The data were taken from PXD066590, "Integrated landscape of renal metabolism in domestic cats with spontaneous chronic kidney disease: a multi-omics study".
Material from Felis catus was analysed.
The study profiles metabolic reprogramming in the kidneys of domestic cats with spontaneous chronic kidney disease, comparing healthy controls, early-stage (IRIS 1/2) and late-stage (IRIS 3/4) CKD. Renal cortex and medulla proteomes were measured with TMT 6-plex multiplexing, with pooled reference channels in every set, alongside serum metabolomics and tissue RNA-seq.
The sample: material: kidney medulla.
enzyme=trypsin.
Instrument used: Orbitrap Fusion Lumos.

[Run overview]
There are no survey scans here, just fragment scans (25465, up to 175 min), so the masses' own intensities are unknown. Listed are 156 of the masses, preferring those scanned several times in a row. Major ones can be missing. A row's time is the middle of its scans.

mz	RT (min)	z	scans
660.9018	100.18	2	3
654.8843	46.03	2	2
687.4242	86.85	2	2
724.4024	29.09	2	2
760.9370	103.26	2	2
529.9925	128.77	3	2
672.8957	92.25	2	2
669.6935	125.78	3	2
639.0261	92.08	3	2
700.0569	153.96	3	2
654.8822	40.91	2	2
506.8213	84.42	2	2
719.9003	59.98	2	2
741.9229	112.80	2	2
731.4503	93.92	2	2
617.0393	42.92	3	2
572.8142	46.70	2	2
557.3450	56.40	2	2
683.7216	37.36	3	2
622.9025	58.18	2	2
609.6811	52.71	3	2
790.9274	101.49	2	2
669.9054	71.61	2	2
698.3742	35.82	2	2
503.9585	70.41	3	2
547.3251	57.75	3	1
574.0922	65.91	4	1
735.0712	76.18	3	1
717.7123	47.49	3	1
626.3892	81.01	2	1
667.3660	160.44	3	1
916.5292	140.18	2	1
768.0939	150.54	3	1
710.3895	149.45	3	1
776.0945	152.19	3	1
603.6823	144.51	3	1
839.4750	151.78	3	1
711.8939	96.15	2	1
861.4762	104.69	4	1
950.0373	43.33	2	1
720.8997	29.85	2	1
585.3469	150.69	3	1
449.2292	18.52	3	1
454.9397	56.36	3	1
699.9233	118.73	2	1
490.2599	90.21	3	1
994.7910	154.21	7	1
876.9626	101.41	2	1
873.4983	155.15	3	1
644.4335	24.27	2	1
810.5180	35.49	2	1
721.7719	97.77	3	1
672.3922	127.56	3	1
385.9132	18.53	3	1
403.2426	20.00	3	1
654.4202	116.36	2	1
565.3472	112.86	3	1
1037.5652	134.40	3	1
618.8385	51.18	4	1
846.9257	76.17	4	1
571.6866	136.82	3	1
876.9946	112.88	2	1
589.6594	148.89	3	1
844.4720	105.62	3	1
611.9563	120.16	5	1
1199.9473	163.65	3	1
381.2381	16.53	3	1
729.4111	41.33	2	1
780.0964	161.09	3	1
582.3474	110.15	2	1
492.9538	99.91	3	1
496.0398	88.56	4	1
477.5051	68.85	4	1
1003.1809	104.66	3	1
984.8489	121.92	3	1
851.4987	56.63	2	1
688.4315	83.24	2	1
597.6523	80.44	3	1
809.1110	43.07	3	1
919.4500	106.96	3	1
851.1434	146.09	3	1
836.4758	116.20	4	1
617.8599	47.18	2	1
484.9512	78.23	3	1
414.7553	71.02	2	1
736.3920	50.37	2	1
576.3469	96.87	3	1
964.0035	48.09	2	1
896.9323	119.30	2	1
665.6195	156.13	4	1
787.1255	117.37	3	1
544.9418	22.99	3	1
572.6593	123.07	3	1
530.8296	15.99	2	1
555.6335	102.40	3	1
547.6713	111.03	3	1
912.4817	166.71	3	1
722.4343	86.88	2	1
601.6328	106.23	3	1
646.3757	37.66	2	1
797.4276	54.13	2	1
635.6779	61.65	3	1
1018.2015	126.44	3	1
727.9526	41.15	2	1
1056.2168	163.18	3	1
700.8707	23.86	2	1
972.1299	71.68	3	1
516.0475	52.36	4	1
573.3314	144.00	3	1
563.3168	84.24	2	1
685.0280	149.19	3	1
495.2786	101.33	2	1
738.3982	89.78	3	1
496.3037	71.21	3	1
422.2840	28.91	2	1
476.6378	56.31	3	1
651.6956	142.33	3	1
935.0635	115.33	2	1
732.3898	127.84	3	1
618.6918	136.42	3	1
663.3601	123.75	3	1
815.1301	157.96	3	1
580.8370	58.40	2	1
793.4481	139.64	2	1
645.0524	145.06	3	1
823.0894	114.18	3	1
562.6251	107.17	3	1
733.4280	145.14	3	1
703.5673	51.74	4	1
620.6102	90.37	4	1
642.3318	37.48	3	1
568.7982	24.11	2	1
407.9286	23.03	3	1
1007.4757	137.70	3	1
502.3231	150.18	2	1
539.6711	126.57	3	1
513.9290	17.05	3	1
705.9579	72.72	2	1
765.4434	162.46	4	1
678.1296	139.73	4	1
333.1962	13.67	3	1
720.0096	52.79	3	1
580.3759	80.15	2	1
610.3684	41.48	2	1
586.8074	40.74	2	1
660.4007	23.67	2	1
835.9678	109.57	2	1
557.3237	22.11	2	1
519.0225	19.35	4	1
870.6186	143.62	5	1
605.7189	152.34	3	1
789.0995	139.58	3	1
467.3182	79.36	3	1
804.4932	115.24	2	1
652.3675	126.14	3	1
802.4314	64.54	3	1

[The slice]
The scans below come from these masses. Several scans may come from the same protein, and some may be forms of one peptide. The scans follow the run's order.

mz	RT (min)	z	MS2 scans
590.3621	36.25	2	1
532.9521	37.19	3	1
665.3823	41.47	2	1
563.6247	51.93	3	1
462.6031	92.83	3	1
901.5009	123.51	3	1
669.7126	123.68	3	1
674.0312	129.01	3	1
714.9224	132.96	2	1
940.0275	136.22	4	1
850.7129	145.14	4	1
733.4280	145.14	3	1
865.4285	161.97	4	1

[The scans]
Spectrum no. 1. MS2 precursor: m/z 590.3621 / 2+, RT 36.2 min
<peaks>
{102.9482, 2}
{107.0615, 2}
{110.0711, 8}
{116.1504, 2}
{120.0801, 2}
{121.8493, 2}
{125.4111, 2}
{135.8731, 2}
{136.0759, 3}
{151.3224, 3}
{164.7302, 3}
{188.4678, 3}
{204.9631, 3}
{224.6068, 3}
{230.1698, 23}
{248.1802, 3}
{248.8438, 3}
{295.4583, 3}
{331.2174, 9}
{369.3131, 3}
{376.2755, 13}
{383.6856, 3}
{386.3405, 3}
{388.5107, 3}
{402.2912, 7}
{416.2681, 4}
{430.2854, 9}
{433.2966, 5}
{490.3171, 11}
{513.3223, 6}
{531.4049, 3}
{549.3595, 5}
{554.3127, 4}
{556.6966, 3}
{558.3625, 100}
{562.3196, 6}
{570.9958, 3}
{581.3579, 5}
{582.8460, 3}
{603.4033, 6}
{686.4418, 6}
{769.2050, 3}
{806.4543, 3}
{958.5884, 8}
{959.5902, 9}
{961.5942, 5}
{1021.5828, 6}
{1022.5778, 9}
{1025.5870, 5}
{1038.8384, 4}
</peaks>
Peak identities: y1 (376.2755); y2 (433.2966); y3 (490.3171); y4 (603.4033); b1 (331.2174); b2 (430.2854); y2-NH3 (416.2681); y5-CH4SO (686.4418); b3-CH4SO (513.3223); a2 (402.2912); p-CH4SO 2+ (558.3625); p-H2O 2+ (581.3579); tag ion (230.1698)
Candidate sequences:
1. [TMT6plex]-TVM[Oxidation]IGGK[TMT6plex], probability 0.99
Source protein: Alpha-1,4 glucan phosphorylase (PYGL, A0ABI7VWS2)

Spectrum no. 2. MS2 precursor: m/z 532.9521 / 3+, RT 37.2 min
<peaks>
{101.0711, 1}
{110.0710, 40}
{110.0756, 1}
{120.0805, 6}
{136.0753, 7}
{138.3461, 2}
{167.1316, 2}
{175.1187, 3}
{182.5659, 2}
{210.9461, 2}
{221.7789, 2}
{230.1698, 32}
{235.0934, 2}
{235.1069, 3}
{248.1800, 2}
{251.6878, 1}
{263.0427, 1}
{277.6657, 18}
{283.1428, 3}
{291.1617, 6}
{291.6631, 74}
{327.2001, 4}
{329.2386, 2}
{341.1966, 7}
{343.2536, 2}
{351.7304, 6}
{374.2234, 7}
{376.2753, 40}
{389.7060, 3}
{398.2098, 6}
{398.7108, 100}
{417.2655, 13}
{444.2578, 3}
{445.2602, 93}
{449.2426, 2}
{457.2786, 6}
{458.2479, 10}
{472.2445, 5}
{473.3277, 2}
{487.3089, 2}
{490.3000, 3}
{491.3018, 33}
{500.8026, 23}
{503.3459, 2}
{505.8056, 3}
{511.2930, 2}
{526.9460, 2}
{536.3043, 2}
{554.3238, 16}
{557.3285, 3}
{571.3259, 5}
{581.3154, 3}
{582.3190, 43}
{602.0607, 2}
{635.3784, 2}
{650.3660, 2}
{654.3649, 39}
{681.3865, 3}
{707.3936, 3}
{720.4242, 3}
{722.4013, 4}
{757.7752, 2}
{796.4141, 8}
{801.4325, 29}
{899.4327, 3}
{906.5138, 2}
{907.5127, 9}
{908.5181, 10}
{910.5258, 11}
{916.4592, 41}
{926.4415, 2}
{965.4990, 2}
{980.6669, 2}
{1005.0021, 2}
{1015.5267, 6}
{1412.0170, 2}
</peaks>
Peak identities: y1 (376.2753); y2 (491.3018); y3 (654.3649); y4 (801.4325); y5 (916.4592); y6 (1015.5267); b2 (374.2234); b3 (445.2602); b4 (582.3190); b4 2+ (291.6631); b5 (681.3865); b5 2+ (341.1966); b6 (796.4141); b6 2+ (398.7108); b7 2+ (472.2445); y5-NH3 (899.4327); b6-H2O 2+ (389.7060); a3 (417.2655); a4 (554.3238); p-H2O 3+ (526.9460); Imm-H (110.0710); Imm-F (120.0805); Imm-Y (136.0753); tag ion (230.1698)
Candidate sequences:
1. [TMT6plex]-SGAHVDFYDK[TMT6plex], probability 0.99
Source protein: Sepiapterin reductase (SPR, A0ABI7XKL8)

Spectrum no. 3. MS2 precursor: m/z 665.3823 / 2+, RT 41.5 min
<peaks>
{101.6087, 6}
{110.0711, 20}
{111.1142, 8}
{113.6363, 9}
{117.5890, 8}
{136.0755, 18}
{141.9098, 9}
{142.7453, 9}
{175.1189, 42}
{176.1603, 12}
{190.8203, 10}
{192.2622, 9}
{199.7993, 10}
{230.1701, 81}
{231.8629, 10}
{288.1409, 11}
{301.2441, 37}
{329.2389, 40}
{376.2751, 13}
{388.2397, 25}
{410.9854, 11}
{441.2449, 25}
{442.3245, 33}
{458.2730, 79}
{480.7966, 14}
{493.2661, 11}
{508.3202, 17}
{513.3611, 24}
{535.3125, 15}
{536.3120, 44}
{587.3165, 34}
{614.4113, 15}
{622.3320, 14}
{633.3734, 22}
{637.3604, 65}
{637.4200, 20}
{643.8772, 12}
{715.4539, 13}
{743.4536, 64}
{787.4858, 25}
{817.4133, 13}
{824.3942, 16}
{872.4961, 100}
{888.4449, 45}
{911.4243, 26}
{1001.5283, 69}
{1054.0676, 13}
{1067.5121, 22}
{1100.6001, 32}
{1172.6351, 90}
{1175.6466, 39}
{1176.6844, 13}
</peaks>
Peak identities: y1 (175.1189); y4 (458.2730); y5 (587.3165); y7 (817.4133); y8 (888.4449); y9 (1001.5283); b1 (329.2389); b2 (442.3245); b3 (513.3611); b4 (614.4113); b5 (743.4536); b6 (872.4961); y4-NH3 (441.2449); a1 (301.2441); a5 (715.4539); tag ion (230.1701)
Candidate sequences:
1. [TMT6plex]-VLATEEPSVR, probability 0.99
Source protein: Sepiapterin reductase (SPR, A0ABI7XKL8)

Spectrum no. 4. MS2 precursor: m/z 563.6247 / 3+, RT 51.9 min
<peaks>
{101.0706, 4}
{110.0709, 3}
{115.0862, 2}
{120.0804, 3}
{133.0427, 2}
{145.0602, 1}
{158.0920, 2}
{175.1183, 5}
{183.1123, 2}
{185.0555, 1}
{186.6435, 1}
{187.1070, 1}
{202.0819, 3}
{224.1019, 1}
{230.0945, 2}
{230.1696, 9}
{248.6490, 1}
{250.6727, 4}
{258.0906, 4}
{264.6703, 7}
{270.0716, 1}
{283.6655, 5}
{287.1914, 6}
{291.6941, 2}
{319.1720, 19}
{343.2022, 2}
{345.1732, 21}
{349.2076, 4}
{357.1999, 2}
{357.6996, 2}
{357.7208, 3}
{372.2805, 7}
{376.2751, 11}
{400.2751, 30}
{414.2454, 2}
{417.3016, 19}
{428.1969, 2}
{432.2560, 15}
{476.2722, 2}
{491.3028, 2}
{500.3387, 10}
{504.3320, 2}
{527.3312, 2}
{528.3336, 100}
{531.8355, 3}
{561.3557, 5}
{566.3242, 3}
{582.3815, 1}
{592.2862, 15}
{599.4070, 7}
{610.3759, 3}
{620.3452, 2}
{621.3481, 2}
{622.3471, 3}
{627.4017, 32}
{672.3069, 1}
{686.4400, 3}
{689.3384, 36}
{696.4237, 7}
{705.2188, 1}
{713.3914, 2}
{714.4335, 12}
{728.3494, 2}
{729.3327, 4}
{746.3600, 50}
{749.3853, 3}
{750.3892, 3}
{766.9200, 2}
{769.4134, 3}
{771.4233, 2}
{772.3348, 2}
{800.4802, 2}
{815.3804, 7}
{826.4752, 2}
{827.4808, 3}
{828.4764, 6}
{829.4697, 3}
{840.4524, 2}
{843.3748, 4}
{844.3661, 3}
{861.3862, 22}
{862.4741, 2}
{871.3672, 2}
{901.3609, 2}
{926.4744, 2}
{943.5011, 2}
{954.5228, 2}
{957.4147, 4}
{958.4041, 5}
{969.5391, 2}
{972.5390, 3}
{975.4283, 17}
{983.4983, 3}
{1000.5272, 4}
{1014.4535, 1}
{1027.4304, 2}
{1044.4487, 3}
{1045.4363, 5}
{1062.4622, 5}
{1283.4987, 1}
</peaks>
Peak identities: y1 (175.1183); y3 (319.1720); y4 (432.2560); y5 (592.2862); y6 (689.3384); y6 2+ (345.1732); y7 (746.3600); y8 (861.3862); y9 (975.4283); y10 (1062.4622); b1 (287.1914); b2 (400.2751); b3 (528.3336); b4 (627.4017); b5 (714.4335); b6 (828.4764); b7 (943.5011); b8 (1000.5272); y1-NH3 (158.0920); y4-H2O (414.2454); y6-NH3 (672.3069); y7-H2O (728.3494); y7-NH3 (729.3327); y8-H2O (843.3748); y8-NH3 (844.3661); y9-H2O (957.4147); y9-NH3 (958.4041); y10-H2O (1044.4487); y10-NH3 (1045.4363); b4-NH3 (610.3759); b5-H2O (696.4237); b7-NH3 (926.4744); b8-NH3 (983.4983); a2 (372.2805); a3 (500.3387); a4 (599.4070); a5 (686.4400); a6 (800.4802); internal GS (145.0602); internal VS (187.1070); internal SN (202.0819); internal PC[Carbamidomethyl]-CO (230.0945); internal PC[Carbamidomethyl] (258.0906); internal GPC[Carbamidomethyl]L (428.1969); Imm-Q (101.0706); Imm-C(cam) (133.0427); tag ion (230.1696)
Candidate sequences:
1. [TMT6plex]-GLQVSNN[Deamidated]GPC[Carbamidomethyl]LGSR, probability 0.99
Source protein: Long-chain-fatty-acid--CoA ligase (ACSL1, A0ABI7X0R7)

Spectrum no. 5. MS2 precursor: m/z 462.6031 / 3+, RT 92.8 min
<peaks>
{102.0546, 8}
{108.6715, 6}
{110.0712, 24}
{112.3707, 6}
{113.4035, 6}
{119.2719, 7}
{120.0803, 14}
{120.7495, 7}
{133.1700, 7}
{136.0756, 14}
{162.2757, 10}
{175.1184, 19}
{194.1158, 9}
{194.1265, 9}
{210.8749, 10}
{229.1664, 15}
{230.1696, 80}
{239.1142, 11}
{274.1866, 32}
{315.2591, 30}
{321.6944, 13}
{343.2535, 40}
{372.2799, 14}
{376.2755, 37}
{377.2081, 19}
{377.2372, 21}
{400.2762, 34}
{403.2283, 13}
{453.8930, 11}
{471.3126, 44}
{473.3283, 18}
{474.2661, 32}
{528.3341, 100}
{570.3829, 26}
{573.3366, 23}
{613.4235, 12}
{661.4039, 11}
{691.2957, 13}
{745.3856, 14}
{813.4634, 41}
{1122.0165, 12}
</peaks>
Peak identities: y1 (175.1184); y2 (274.1866); y3 (403.2283); y4 (474.2661); y5 (573.3366); y7 (745.3856); b2 (400.2762); b3 (471.3126); b4 (528.3341); b7 (813.4634); a2 (372.2799); Imm-E (102.0546); tag ion (230.1696)
Candidate sequences:
1. [TMT6plex]-GIAGLGDVAEVR, probability 0.98
Source protein: Alpha-1,4 glucan phosphorylase (PYGL, A0ABI7VWS2)

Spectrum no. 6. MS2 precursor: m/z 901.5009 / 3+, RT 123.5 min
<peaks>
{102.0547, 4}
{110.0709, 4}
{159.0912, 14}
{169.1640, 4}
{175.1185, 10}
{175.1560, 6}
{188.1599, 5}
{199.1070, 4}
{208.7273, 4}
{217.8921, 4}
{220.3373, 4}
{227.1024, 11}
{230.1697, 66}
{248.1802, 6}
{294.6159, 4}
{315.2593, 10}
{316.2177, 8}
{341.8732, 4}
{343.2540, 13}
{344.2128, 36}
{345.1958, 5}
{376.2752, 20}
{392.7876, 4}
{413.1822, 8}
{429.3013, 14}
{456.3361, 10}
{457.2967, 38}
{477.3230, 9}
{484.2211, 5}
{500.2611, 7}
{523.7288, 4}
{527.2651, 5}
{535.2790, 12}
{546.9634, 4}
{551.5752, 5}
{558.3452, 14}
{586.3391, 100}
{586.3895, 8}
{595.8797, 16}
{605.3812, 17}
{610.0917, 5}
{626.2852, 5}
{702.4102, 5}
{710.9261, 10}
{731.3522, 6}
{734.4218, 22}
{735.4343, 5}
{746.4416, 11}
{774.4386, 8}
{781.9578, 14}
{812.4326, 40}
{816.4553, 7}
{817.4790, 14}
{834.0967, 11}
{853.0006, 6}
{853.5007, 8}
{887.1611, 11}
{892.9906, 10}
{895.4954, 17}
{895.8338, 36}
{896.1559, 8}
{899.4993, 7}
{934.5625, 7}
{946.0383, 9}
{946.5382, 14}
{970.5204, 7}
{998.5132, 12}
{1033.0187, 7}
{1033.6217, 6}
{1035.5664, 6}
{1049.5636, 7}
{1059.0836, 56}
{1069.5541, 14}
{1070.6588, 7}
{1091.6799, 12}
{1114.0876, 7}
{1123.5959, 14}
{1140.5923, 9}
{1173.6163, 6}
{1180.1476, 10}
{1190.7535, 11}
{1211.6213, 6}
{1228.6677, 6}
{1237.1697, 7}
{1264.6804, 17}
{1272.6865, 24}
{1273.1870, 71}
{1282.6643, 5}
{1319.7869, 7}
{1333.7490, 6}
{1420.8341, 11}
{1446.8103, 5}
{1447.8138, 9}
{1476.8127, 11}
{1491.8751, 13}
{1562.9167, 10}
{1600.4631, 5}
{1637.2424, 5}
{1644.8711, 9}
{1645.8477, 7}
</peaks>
Peak identities: y1 (376.2752); y2 (477.3230); y3 (605.3812); y4 (734.4218); y5 (1091.6799); y6 (1190.7535); y6 2+ (595.8797); y7 (1319.7869); y8 (1420.8341); y8 2+ (710.9261); y9 (1491.8751); y9 2+ (746.4416); y10 (1562.9167); y10 2+ (781.9578); y11 2+ (817.4790); y12 2+ (853.0006); y13 2+ (946.0383); y15 2+ (1059.0836); y16 2+ (1123.5959); y17 2+ (1180.1476); b1 (344.2128); b2 (457.2967); b3 (586.3391); b5 (812.4326); b6 (998.5132); b7 (1069.5541); b8 (1140.5923); b9 (1211.6213); b10 (1282.6643); b15 2+ (1049.5636); y8-NH3 2+ (702.4102); a1 (316.2177); a2 (429.3013); a3 (558.3452); a6 (970.5204); p-H2O 3+ (895.4954); p-NH3 3+ (895.8338); internal EP-CO (199.1070); internal EP (227.1024); internal PEW (413.1822); internal PEWA (484.2211); Imm-E (102.0547); Imm-W (159.0912); tag ion (230.1697); y12 2+ 13C (853.5007); y13 2+ 13C (946.5382)
Candidate sequences:
1. [TMT6plex]-NLEPEWAAAATEVK[TMT6plex]EQTK[TMT6plex], probability 0.99
Source protein: Protein disulfide-isomerase A6 (PDIA6, A0ABI7X3W3)

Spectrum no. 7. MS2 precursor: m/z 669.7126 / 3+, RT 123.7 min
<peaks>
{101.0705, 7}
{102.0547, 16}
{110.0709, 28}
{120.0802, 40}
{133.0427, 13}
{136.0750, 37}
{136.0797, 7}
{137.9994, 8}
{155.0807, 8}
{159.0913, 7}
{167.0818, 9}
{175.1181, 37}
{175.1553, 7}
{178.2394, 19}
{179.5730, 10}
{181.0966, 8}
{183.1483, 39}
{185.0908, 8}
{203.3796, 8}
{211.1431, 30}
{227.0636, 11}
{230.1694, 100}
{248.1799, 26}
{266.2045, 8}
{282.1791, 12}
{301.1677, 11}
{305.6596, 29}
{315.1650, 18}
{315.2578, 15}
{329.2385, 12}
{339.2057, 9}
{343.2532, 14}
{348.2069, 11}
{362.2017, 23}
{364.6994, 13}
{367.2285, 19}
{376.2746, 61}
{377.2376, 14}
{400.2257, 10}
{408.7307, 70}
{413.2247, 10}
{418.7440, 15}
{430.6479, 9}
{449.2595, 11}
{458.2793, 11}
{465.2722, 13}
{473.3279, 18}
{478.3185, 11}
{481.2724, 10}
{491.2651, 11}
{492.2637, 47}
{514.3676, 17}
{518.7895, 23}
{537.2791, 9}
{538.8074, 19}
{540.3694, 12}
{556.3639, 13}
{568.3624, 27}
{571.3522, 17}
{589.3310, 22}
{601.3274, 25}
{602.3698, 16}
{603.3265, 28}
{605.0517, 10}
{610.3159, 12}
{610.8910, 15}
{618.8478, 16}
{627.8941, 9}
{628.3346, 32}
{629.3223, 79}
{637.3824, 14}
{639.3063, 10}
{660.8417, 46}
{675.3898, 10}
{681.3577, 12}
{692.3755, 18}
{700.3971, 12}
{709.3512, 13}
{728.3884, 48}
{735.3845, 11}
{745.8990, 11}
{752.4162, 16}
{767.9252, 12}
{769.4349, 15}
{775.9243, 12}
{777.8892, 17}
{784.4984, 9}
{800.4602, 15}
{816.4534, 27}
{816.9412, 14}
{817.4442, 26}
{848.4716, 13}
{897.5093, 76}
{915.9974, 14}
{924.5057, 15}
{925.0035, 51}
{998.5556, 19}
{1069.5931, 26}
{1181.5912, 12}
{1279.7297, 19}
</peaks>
Peak identities: y1 (175.1181); y4 (514.3676); y7 (800.4602); y8 (897.5093); y8 2+ (449.2595); y9 (998.5556); y10 (1069.5931); y12 (1279.7297); b1 (377.2376); b2 (492.2637); b3 (629.3223); b3 2+ (315.1650); b4 (728.3884); b4 2+ (364.6994); b5 2+ (413.2247); y9-NH3 2+ (491.2651); b11-NH3 2+ (681.3577); a3 (601.3274); a4 (700.3971); internal PLA (282.1791); internal PNGDIL (610.3159); Imm-H (110.0709); Imm-F (120.0802); tag ion (230.1694)
Candidate sequences:
1. [TMT6plex]-FDHVPLATPNGDILIR, probability 0.99
Source protein: ATP binding cassette subfamily D member 3 (ABCD3, A0ABI7Y4W8)

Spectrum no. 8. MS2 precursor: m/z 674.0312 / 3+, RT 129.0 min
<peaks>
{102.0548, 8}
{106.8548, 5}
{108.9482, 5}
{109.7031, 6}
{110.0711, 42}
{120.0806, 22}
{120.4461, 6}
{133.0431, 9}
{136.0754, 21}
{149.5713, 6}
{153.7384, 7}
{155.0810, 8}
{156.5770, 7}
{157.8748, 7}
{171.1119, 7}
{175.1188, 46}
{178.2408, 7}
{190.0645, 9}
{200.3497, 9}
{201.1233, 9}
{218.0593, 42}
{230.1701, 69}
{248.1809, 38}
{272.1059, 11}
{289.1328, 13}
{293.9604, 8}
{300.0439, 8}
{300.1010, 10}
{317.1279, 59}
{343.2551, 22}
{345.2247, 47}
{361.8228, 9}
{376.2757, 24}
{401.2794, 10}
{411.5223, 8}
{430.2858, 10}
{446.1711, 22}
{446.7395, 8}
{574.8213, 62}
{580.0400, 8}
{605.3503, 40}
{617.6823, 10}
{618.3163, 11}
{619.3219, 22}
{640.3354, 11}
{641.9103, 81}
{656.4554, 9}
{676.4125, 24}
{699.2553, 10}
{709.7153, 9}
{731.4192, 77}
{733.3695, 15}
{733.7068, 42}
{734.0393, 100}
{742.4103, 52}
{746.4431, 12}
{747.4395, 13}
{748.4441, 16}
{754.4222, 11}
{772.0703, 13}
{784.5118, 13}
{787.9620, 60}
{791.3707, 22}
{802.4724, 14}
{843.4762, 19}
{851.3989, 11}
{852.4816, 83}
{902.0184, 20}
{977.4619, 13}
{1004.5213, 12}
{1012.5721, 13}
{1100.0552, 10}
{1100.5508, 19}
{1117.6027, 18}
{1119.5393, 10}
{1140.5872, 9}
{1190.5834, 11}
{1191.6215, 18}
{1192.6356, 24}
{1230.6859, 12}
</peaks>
Peak identities: y1 (175.1188); y3 (345.2247); y7 (791.3707); y8 2+ (574.8213); y11 2+ (731.4192); y12 2+ (787.9620); y13 2+ (852.4816); y14 2+ (902.0184); b2 (218.0593); b3 (317.1279); b4 (446.1711); y13-H2O 2+ (843.4762); a1 (133.0431); a2 (190.0645); a3 (289.1328); Imm-E (102.0548); tag ion (230.1701)
Candidate sequences:
1. C[Carbamidomethyl]GVEIISLK[TMT6plex]AMEDLGR, probability 0.99
Source protein: Long-chain-fatty-acid--CoA ligase (ACSL1, A0ABI7X0R7)

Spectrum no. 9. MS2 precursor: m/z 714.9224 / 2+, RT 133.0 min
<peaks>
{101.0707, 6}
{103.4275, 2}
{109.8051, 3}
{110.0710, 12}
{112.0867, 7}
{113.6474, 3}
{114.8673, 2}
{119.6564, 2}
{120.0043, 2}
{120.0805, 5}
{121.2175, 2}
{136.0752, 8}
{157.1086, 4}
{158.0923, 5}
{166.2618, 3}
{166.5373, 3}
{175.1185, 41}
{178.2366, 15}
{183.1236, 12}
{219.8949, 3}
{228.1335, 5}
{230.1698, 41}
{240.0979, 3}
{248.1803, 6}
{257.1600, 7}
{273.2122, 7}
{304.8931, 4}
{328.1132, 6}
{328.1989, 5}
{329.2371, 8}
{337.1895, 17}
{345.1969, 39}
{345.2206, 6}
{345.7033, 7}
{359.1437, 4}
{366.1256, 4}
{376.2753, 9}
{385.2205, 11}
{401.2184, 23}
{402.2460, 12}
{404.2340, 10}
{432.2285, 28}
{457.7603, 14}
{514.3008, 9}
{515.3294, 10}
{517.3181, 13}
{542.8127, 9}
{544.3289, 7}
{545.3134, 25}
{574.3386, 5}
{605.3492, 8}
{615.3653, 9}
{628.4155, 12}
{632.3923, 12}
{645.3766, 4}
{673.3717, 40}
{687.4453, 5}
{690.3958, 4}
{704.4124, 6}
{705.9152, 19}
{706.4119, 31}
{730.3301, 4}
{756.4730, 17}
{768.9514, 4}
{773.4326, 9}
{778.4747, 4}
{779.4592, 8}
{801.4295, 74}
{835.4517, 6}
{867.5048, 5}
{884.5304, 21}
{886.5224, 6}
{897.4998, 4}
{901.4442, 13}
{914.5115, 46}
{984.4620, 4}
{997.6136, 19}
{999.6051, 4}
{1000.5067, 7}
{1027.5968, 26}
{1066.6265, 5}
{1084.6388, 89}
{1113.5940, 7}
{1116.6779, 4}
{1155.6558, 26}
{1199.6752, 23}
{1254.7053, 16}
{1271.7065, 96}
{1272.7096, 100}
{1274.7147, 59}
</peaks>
Peak identities: y1 (175.1185); y3 (345.2206); y4 (402.2460); y5 (515.3294); y6 (628.4155); y7 (756.4730); y8 (884.5304); y9 (997.6136); b1 (345.1969); b2 (432.2285); b3 (545.3134); b4 (673.3717); b5 (801.4295); b6 (914.5115); b7 (1027.5968); b9 (1155.6558); y1-H2O (157.1086); y1-NH3 (158.0923); y2-NH3 (257.1600); y3-NH3 (328.1989); y4-NH3 (385.2205); y8-NH3 (867.5048); a2 (404.2340); a3 (517.3181); a4 (645.3766); a5 (773.4326); a6 (886.5224); a7 (999.6051); p-H2O 2+ (705.9152); p-NH3 2+ (706.4119); internal GAV (228.1335); Imm-Q (101.0707); Imm-R-NH3 (112.0867); tag ion (230.1698)
Candidate sequences:
1. [TMT6plex]-DSLQQLLGAVR, probability 0.99
Source protein: Sepiapterin reductase (SPR, A0ABI7XKL8)

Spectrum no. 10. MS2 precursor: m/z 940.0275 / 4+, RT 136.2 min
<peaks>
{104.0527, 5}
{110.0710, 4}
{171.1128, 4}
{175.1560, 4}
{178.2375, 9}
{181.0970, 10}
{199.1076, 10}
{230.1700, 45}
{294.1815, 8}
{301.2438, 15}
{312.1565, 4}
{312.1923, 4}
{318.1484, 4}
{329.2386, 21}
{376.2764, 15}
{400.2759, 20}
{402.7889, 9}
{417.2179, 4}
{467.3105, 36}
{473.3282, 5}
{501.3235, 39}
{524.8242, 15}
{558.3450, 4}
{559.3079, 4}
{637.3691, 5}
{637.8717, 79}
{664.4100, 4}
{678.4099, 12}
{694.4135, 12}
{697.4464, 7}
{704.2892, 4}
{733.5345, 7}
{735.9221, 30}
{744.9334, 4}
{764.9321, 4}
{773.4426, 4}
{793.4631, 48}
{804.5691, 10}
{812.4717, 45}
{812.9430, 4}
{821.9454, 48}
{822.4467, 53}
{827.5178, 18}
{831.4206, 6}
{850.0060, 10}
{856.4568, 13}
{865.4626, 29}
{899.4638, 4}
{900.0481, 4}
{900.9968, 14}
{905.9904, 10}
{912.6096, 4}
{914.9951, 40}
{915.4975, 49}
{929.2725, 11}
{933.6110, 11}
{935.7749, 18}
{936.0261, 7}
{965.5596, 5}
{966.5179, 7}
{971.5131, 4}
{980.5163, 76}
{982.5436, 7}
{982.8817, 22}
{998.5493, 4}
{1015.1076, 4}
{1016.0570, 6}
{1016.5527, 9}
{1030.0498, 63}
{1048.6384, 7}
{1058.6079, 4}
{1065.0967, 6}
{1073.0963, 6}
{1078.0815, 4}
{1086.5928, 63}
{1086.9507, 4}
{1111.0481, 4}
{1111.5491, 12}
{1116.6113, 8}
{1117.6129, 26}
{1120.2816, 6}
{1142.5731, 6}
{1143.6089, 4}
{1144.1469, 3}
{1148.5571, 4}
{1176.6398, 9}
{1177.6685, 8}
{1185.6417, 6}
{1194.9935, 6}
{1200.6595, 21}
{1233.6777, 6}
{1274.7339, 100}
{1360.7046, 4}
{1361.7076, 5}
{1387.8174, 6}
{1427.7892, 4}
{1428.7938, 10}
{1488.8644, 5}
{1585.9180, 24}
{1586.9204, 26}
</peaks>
Peak identities: y1 (376.2764); y2 (733.5345); y3 (804.5691); y3 2+ (402.7889); y4 (933.6110); y4 2+ (467.3105); y5 (1048.6384); y5 2+ (524.8242); y7 (1274.7339); y7 2+ (637.8717); y8 (1387.8174); y8 2+ (694.4135); y9 (1488.8644); y9 2+ (744.9334); y10 (1585.9180); y10 2+ (793.4631); y11 2+ (850.0060); y20 3+ (982.5436); b1 (329.2386); b2 (400.2759); b3 (501.3235); b5 (697.4464); b6 (812.4717); b7 (998.5493); b8 2+ (678.4099); b9 2+ (735.9221); b11 2+ (821.9454); b12 2+ (865.4626); b13 2+ (914.9951); b14 2+ (980.5163); b15 2+ (1030.0498); b16 2+ (1086.5928); b18 2+ (1185.6417); b11-H2O 2+ (812.9430); b12-H2O 2+ (856.4568); b13-H2O 2+ (905.9904); b14-H2O 2+ (971.5131); b16-NH3 2+ (1078.0815); b18-H2O 2+ (1176.6398); b19-NH3 2+ (1233.6777); a1 (301.2438); a3 (473.3282); p-NH3 4+ (935.7749); internal TP-CO (171.1128); internal TP-H2O (181.0970); internal TP (199.1076); internal LPT-H2O (294.1815); internal PVD (312.1565); internal LPT (312.1923); internal SVM (318.1484); internal SVMV (417.2179); internal EAK[TMT6plex] (558.3450); internal PEDEAK[TMT6plex] (899.4638); Imm-M (104.0527); tag ion (230.1700); b11 2+ 13C (822.4467); b13 2+ 13C (915.4975); p-NH3 4+ 13C (936.0261); y20 3+ 13C (982.8817); y10 13C (1586.9204)
Candidate sequences:
1. [TMT6plex]-VATPVDWK[TMT6plex]DGDSVMVLPTIPEDEAK[TMT6plex]K[TMT6plex], probability 0.99
Source protein: Peroxiredoxin-6 (PRDX6, A0ABI7WDJ7)

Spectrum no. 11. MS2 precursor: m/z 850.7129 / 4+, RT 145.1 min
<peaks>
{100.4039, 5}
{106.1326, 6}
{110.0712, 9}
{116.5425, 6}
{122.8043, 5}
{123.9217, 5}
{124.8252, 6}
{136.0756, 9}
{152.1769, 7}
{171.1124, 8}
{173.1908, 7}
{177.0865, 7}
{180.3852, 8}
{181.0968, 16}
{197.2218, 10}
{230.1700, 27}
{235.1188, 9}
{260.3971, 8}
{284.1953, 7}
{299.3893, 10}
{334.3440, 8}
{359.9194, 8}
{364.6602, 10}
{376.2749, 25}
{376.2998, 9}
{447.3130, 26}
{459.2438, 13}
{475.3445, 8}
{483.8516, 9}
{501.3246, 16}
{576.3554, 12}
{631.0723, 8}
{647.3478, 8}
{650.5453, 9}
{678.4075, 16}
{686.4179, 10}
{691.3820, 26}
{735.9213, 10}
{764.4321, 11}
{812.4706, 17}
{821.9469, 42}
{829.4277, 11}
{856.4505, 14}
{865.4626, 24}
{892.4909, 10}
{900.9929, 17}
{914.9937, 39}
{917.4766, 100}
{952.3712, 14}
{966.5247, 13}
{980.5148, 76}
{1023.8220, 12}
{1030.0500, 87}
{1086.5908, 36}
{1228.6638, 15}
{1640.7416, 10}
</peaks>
Relative to scan 10, this peptide measures about 357.26 Da lighter. Shared peaks include scan 10's b9 2+, b11 2+, b12 2+, b13 2+, b14 2+, b15 2+, b16 2+ and y1. Shifted by that mass, divided by the ion's charge: that scan's y3 to 447.3130 (y2 here), y4 to 576.3554 (y3 here), y5 to 691.3820 (y4 here), y7 to 917.4766 (y6 here), y7 2+ to 459.2438 (y6 2+ here).
Peak identities: y1 (376.2749); y2 (447.3130); y3 (576.3554); y4 (691.3820); y6 (917.4766); y6 2+ (459.2438); y9 (1228.6638); b3 (501.3246); b6 (812.4706); b8 2+ (678.4075); b9 2+ (735.9213); b10 2+ (764.4321); b11 2+ (821.9469); b12 2+ (865.4626); b13 2+ (914.9937); b14 2+ (980.5148); b15 2+ (1030.0500); b16 2+ (1086.5908); b12-H2O 2+ (856.4505); tag ion (230.1700)
Candidate sequences:
1. [TMT6plex]-VATPVDWK[TMT6plex]DGDSVMVLPTIPEDEAK[TMT6plex], probability 0.99
Source protein: Peroxiredoxin-6 (PRDX6, A0ABI7WDJ7)

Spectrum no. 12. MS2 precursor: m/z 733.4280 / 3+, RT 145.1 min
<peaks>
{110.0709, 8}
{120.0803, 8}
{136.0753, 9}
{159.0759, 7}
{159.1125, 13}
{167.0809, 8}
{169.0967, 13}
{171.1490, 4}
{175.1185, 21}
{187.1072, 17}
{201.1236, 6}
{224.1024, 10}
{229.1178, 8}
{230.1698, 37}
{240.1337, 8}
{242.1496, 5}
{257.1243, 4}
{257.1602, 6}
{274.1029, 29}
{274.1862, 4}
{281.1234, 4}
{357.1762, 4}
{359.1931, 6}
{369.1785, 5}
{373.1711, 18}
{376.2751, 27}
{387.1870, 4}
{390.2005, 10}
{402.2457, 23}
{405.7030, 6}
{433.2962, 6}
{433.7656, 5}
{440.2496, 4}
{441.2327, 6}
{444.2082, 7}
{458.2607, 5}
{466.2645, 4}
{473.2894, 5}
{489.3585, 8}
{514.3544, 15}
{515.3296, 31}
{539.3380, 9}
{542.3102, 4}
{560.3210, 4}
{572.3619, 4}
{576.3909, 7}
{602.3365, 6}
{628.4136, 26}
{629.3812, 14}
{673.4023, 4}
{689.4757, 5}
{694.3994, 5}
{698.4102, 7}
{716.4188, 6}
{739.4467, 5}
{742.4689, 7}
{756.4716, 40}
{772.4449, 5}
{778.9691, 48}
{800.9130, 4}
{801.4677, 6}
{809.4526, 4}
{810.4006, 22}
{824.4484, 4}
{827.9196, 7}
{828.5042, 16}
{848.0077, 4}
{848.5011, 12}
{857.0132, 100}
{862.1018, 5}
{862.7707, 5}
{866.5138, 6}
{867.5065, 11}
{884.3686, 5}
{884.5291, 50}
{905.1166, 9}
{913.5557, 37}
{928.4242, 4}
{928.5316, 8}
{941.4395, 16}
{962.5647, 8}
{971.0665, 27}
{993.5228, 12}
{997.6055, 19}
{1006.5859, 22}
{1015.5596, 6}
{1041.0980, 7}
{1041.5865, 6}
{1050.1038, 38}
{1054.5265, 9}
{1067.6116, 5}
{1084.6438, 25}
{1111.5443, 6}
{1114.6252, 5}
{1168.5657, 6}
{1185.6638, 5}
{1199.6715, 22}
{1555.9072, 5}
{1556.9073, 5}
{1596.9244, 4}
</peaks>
Compared with scan 9, this peptide measures about 769.43 Da heavier. The peaks in common include that scan's y1, y4, y5, y6, y7, y8 and y9. Shifted by that mass: that scan's b1 to 1114.6252 (b9 here).
Peak identities: y1 (175.1185); y2 (274.1862); y4 (402.2457); y5 (515.3296); y6 (628.4136); y7 (756.4716); y8 (884.5291); y9 (997.6055); y10 (1084.6438); y11 (1199.6715); y12 2+ (778.9691); y13 2+ (828.5042); y14 2+ (857.0132); y15 2+ (913.5557); y16 2+ (971.0665); y17 2+ (1006.5859); y18 2+ (1050.1038); b2 (187.1072); b4 (373.1711); b9 (1114.6252); y2-NH3 (257.1602); y7-NH3 (739.4467); y8-NH3 (867.5065); y10-NH3 (1067.6116); y14-H2O 2+ (848.0077); y14-NH3 2+ (848.5011); y18-H2O 2+ (1041.0980); y18-NH3 2+ (1041.5865); b2-H2O (169.0967); b3-H2O (240.1337); a2 (159.1125); internal SA (159.0759); internal SL (201.1236); internal DL (229.1178); internal LQ (242.1496); internal QQ (257.1243); internal SAD (274.1029); internal ADLG (357.1762); internal SADL (387.1870); internal DSLQ (444.2082); internal K[TMT6plex]D (473.2894); internal GVK[TMT6plex] (514.3544); internal K[TMT6plex]DS-H2O (542.3102); internal K[TMT6plex]DS (560.3210); internal VK[TMT6plex]D (572.3619); internal GVK[TMT6plex]D (629.3812); internal K[TMT6plex]DSL (673.4023); tag ion (230.1698)
Candidate sequences:
1. VSADLGVK[TMT6plex]DSLQQLLGAVR, probability 0.99
Source protein: Sepiapterin reductase (SPR, A0ABI7XKL8)

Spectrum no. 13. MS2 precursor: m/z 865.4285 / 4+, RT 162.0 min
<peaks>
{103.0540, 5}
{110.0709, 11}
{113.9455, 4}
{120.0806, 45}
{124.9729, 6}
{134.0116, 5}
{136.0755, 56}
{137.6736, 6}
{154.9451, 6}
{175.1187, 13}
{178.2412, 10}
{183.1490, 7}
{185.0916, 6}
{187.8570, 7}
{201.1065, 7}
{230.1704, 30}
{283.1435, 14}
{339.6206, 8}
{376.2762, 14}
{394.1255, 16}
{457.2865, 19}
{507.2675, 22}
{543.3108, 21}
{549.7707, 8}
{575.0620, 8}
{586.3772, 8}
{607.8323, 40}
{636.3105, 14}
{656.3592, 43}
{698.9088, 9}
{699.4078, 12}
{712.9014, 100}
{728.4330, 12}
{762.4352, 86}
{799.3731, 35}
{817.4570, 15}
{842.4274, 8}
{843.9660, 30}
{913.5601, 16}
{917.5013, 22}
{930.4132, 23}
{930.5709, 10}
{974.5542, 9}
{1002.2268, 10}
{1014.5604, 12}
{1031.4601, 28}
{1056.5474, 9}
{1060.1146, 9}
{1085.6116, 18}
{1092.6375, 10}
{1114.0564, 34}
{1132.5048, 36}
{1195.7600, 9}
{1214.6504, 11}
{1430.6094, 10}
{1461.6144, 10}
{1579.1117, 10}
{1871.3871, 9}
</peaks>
Peak identities: y1 (175.1187); y4 (507.2675); y5 (636.3105); y6 (799.3731); y7 (930.4132); y8 (1031.4601); y9 (1132.5048); b6 (913.5601); b6 2+ (457.2865); b8 (1085.6116); b8 2+ (543.3108); b9 (1214.6504); b9 2+ (607.8323); b10 2+ (656.3592); b11 2+ (712.9014); b12 2+ (762.4352); b13 2+ (843.9660); b14 2+ (917.5013); b16 2+ (1056.5474); b17 2+ (1114.0564); internal YDD (394.1255); Imm-F (120.0806); Imm-Y (136.0755); tag ion (230.1704)
Candidate sequences:
1. [TMT6plex]-RSVLLDGDEPLVYFYDDVTTMYEGFQR picked at isotope +1, probability 0.99
Source protein: Long-chain-fatty-acid--CoA ligase (ACSL1, A0ABI7X0R7)

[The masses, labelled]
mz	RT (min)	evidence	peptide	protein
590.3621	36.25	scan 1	[TMT6plex]-TVM[Oxidation]IGGK[TMT6plex]	PYGL
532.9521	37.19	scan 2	[TMT6plex]-SGAHVDFYDK[TMT6plex]	SPR
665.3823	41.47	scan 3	[TMT6plex]-VLATEEPSVR	SPR
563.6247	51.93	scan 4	[TMT6plex]-GLQVSNN[Deamidated]GPC[Carbamidomethyl]LGSR	ACSL1
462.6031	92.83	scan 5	[TMT6plex]-GIAGLGDVAEVR	PYGL
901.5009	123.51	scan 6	[TMT6plex]-NLEPEWAAAATEVK[TMT6plex]EQTK[TMT6plex]	PDIA6
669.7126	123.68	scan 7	[TMT6plex]-FDHVPLATPNGDILIR	ABCD3
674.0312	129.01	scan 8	C[Carbamidomethyl]GVEIISLK[TMT6plex]AMEDLGR	ACSL1
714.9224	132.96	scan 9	[TMT6plex]-DSLQQLLGAVR	SPR
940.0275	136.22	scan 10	[TMT6plex]-VATPVDWK[TMT6plex]DGDSVMVLPTIPEDEAK[TMT6plex]K[TMT6plex]	PRDX6
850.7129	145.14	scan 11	[TMT6plex]-VATPVDWK[TMT6plex]DGDSVMVLPTIPEDEAK[TMT6plex]	PRDX6
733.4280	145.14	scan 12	VSADLGVK[TMT6plex]DSLQQLLGAVR	SPR
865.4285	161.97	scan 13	[TMT6plex]-RSVLLDGDEPLVYFYDDVTTMYEGFQR picked at isotope +1	ACSL1

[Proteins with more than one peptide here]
- Scans 1 and 5: 2 peptides of Alpha-1,4 glucan phosphorylase (PYGL, A0ABI7VWS2). These scans cover residues 18-29 and 633-639 of its 873 residues.
- Scans 2, 3, 9 and 12: 4 peptides of Sepiapterin reductase (SPR, A0ABI7XKL8). These scans cover residues 72-90, 189-198 and 258-267 of its 267 residues.
- Scans 4, 8 and 13: 3 peptides of Long-chain-fatty-acid--CoA ligase (ACSL1, A0ABI7X0R7). These scans cover residues 72-112 and 241-256 of its 724 residues.
- Scans 10 and 11: 2 peptides of Peroxiredoxin-6 (PRDX6, A0ABI7WDJ7). These scans cover residues 175-200 of its 224 residues.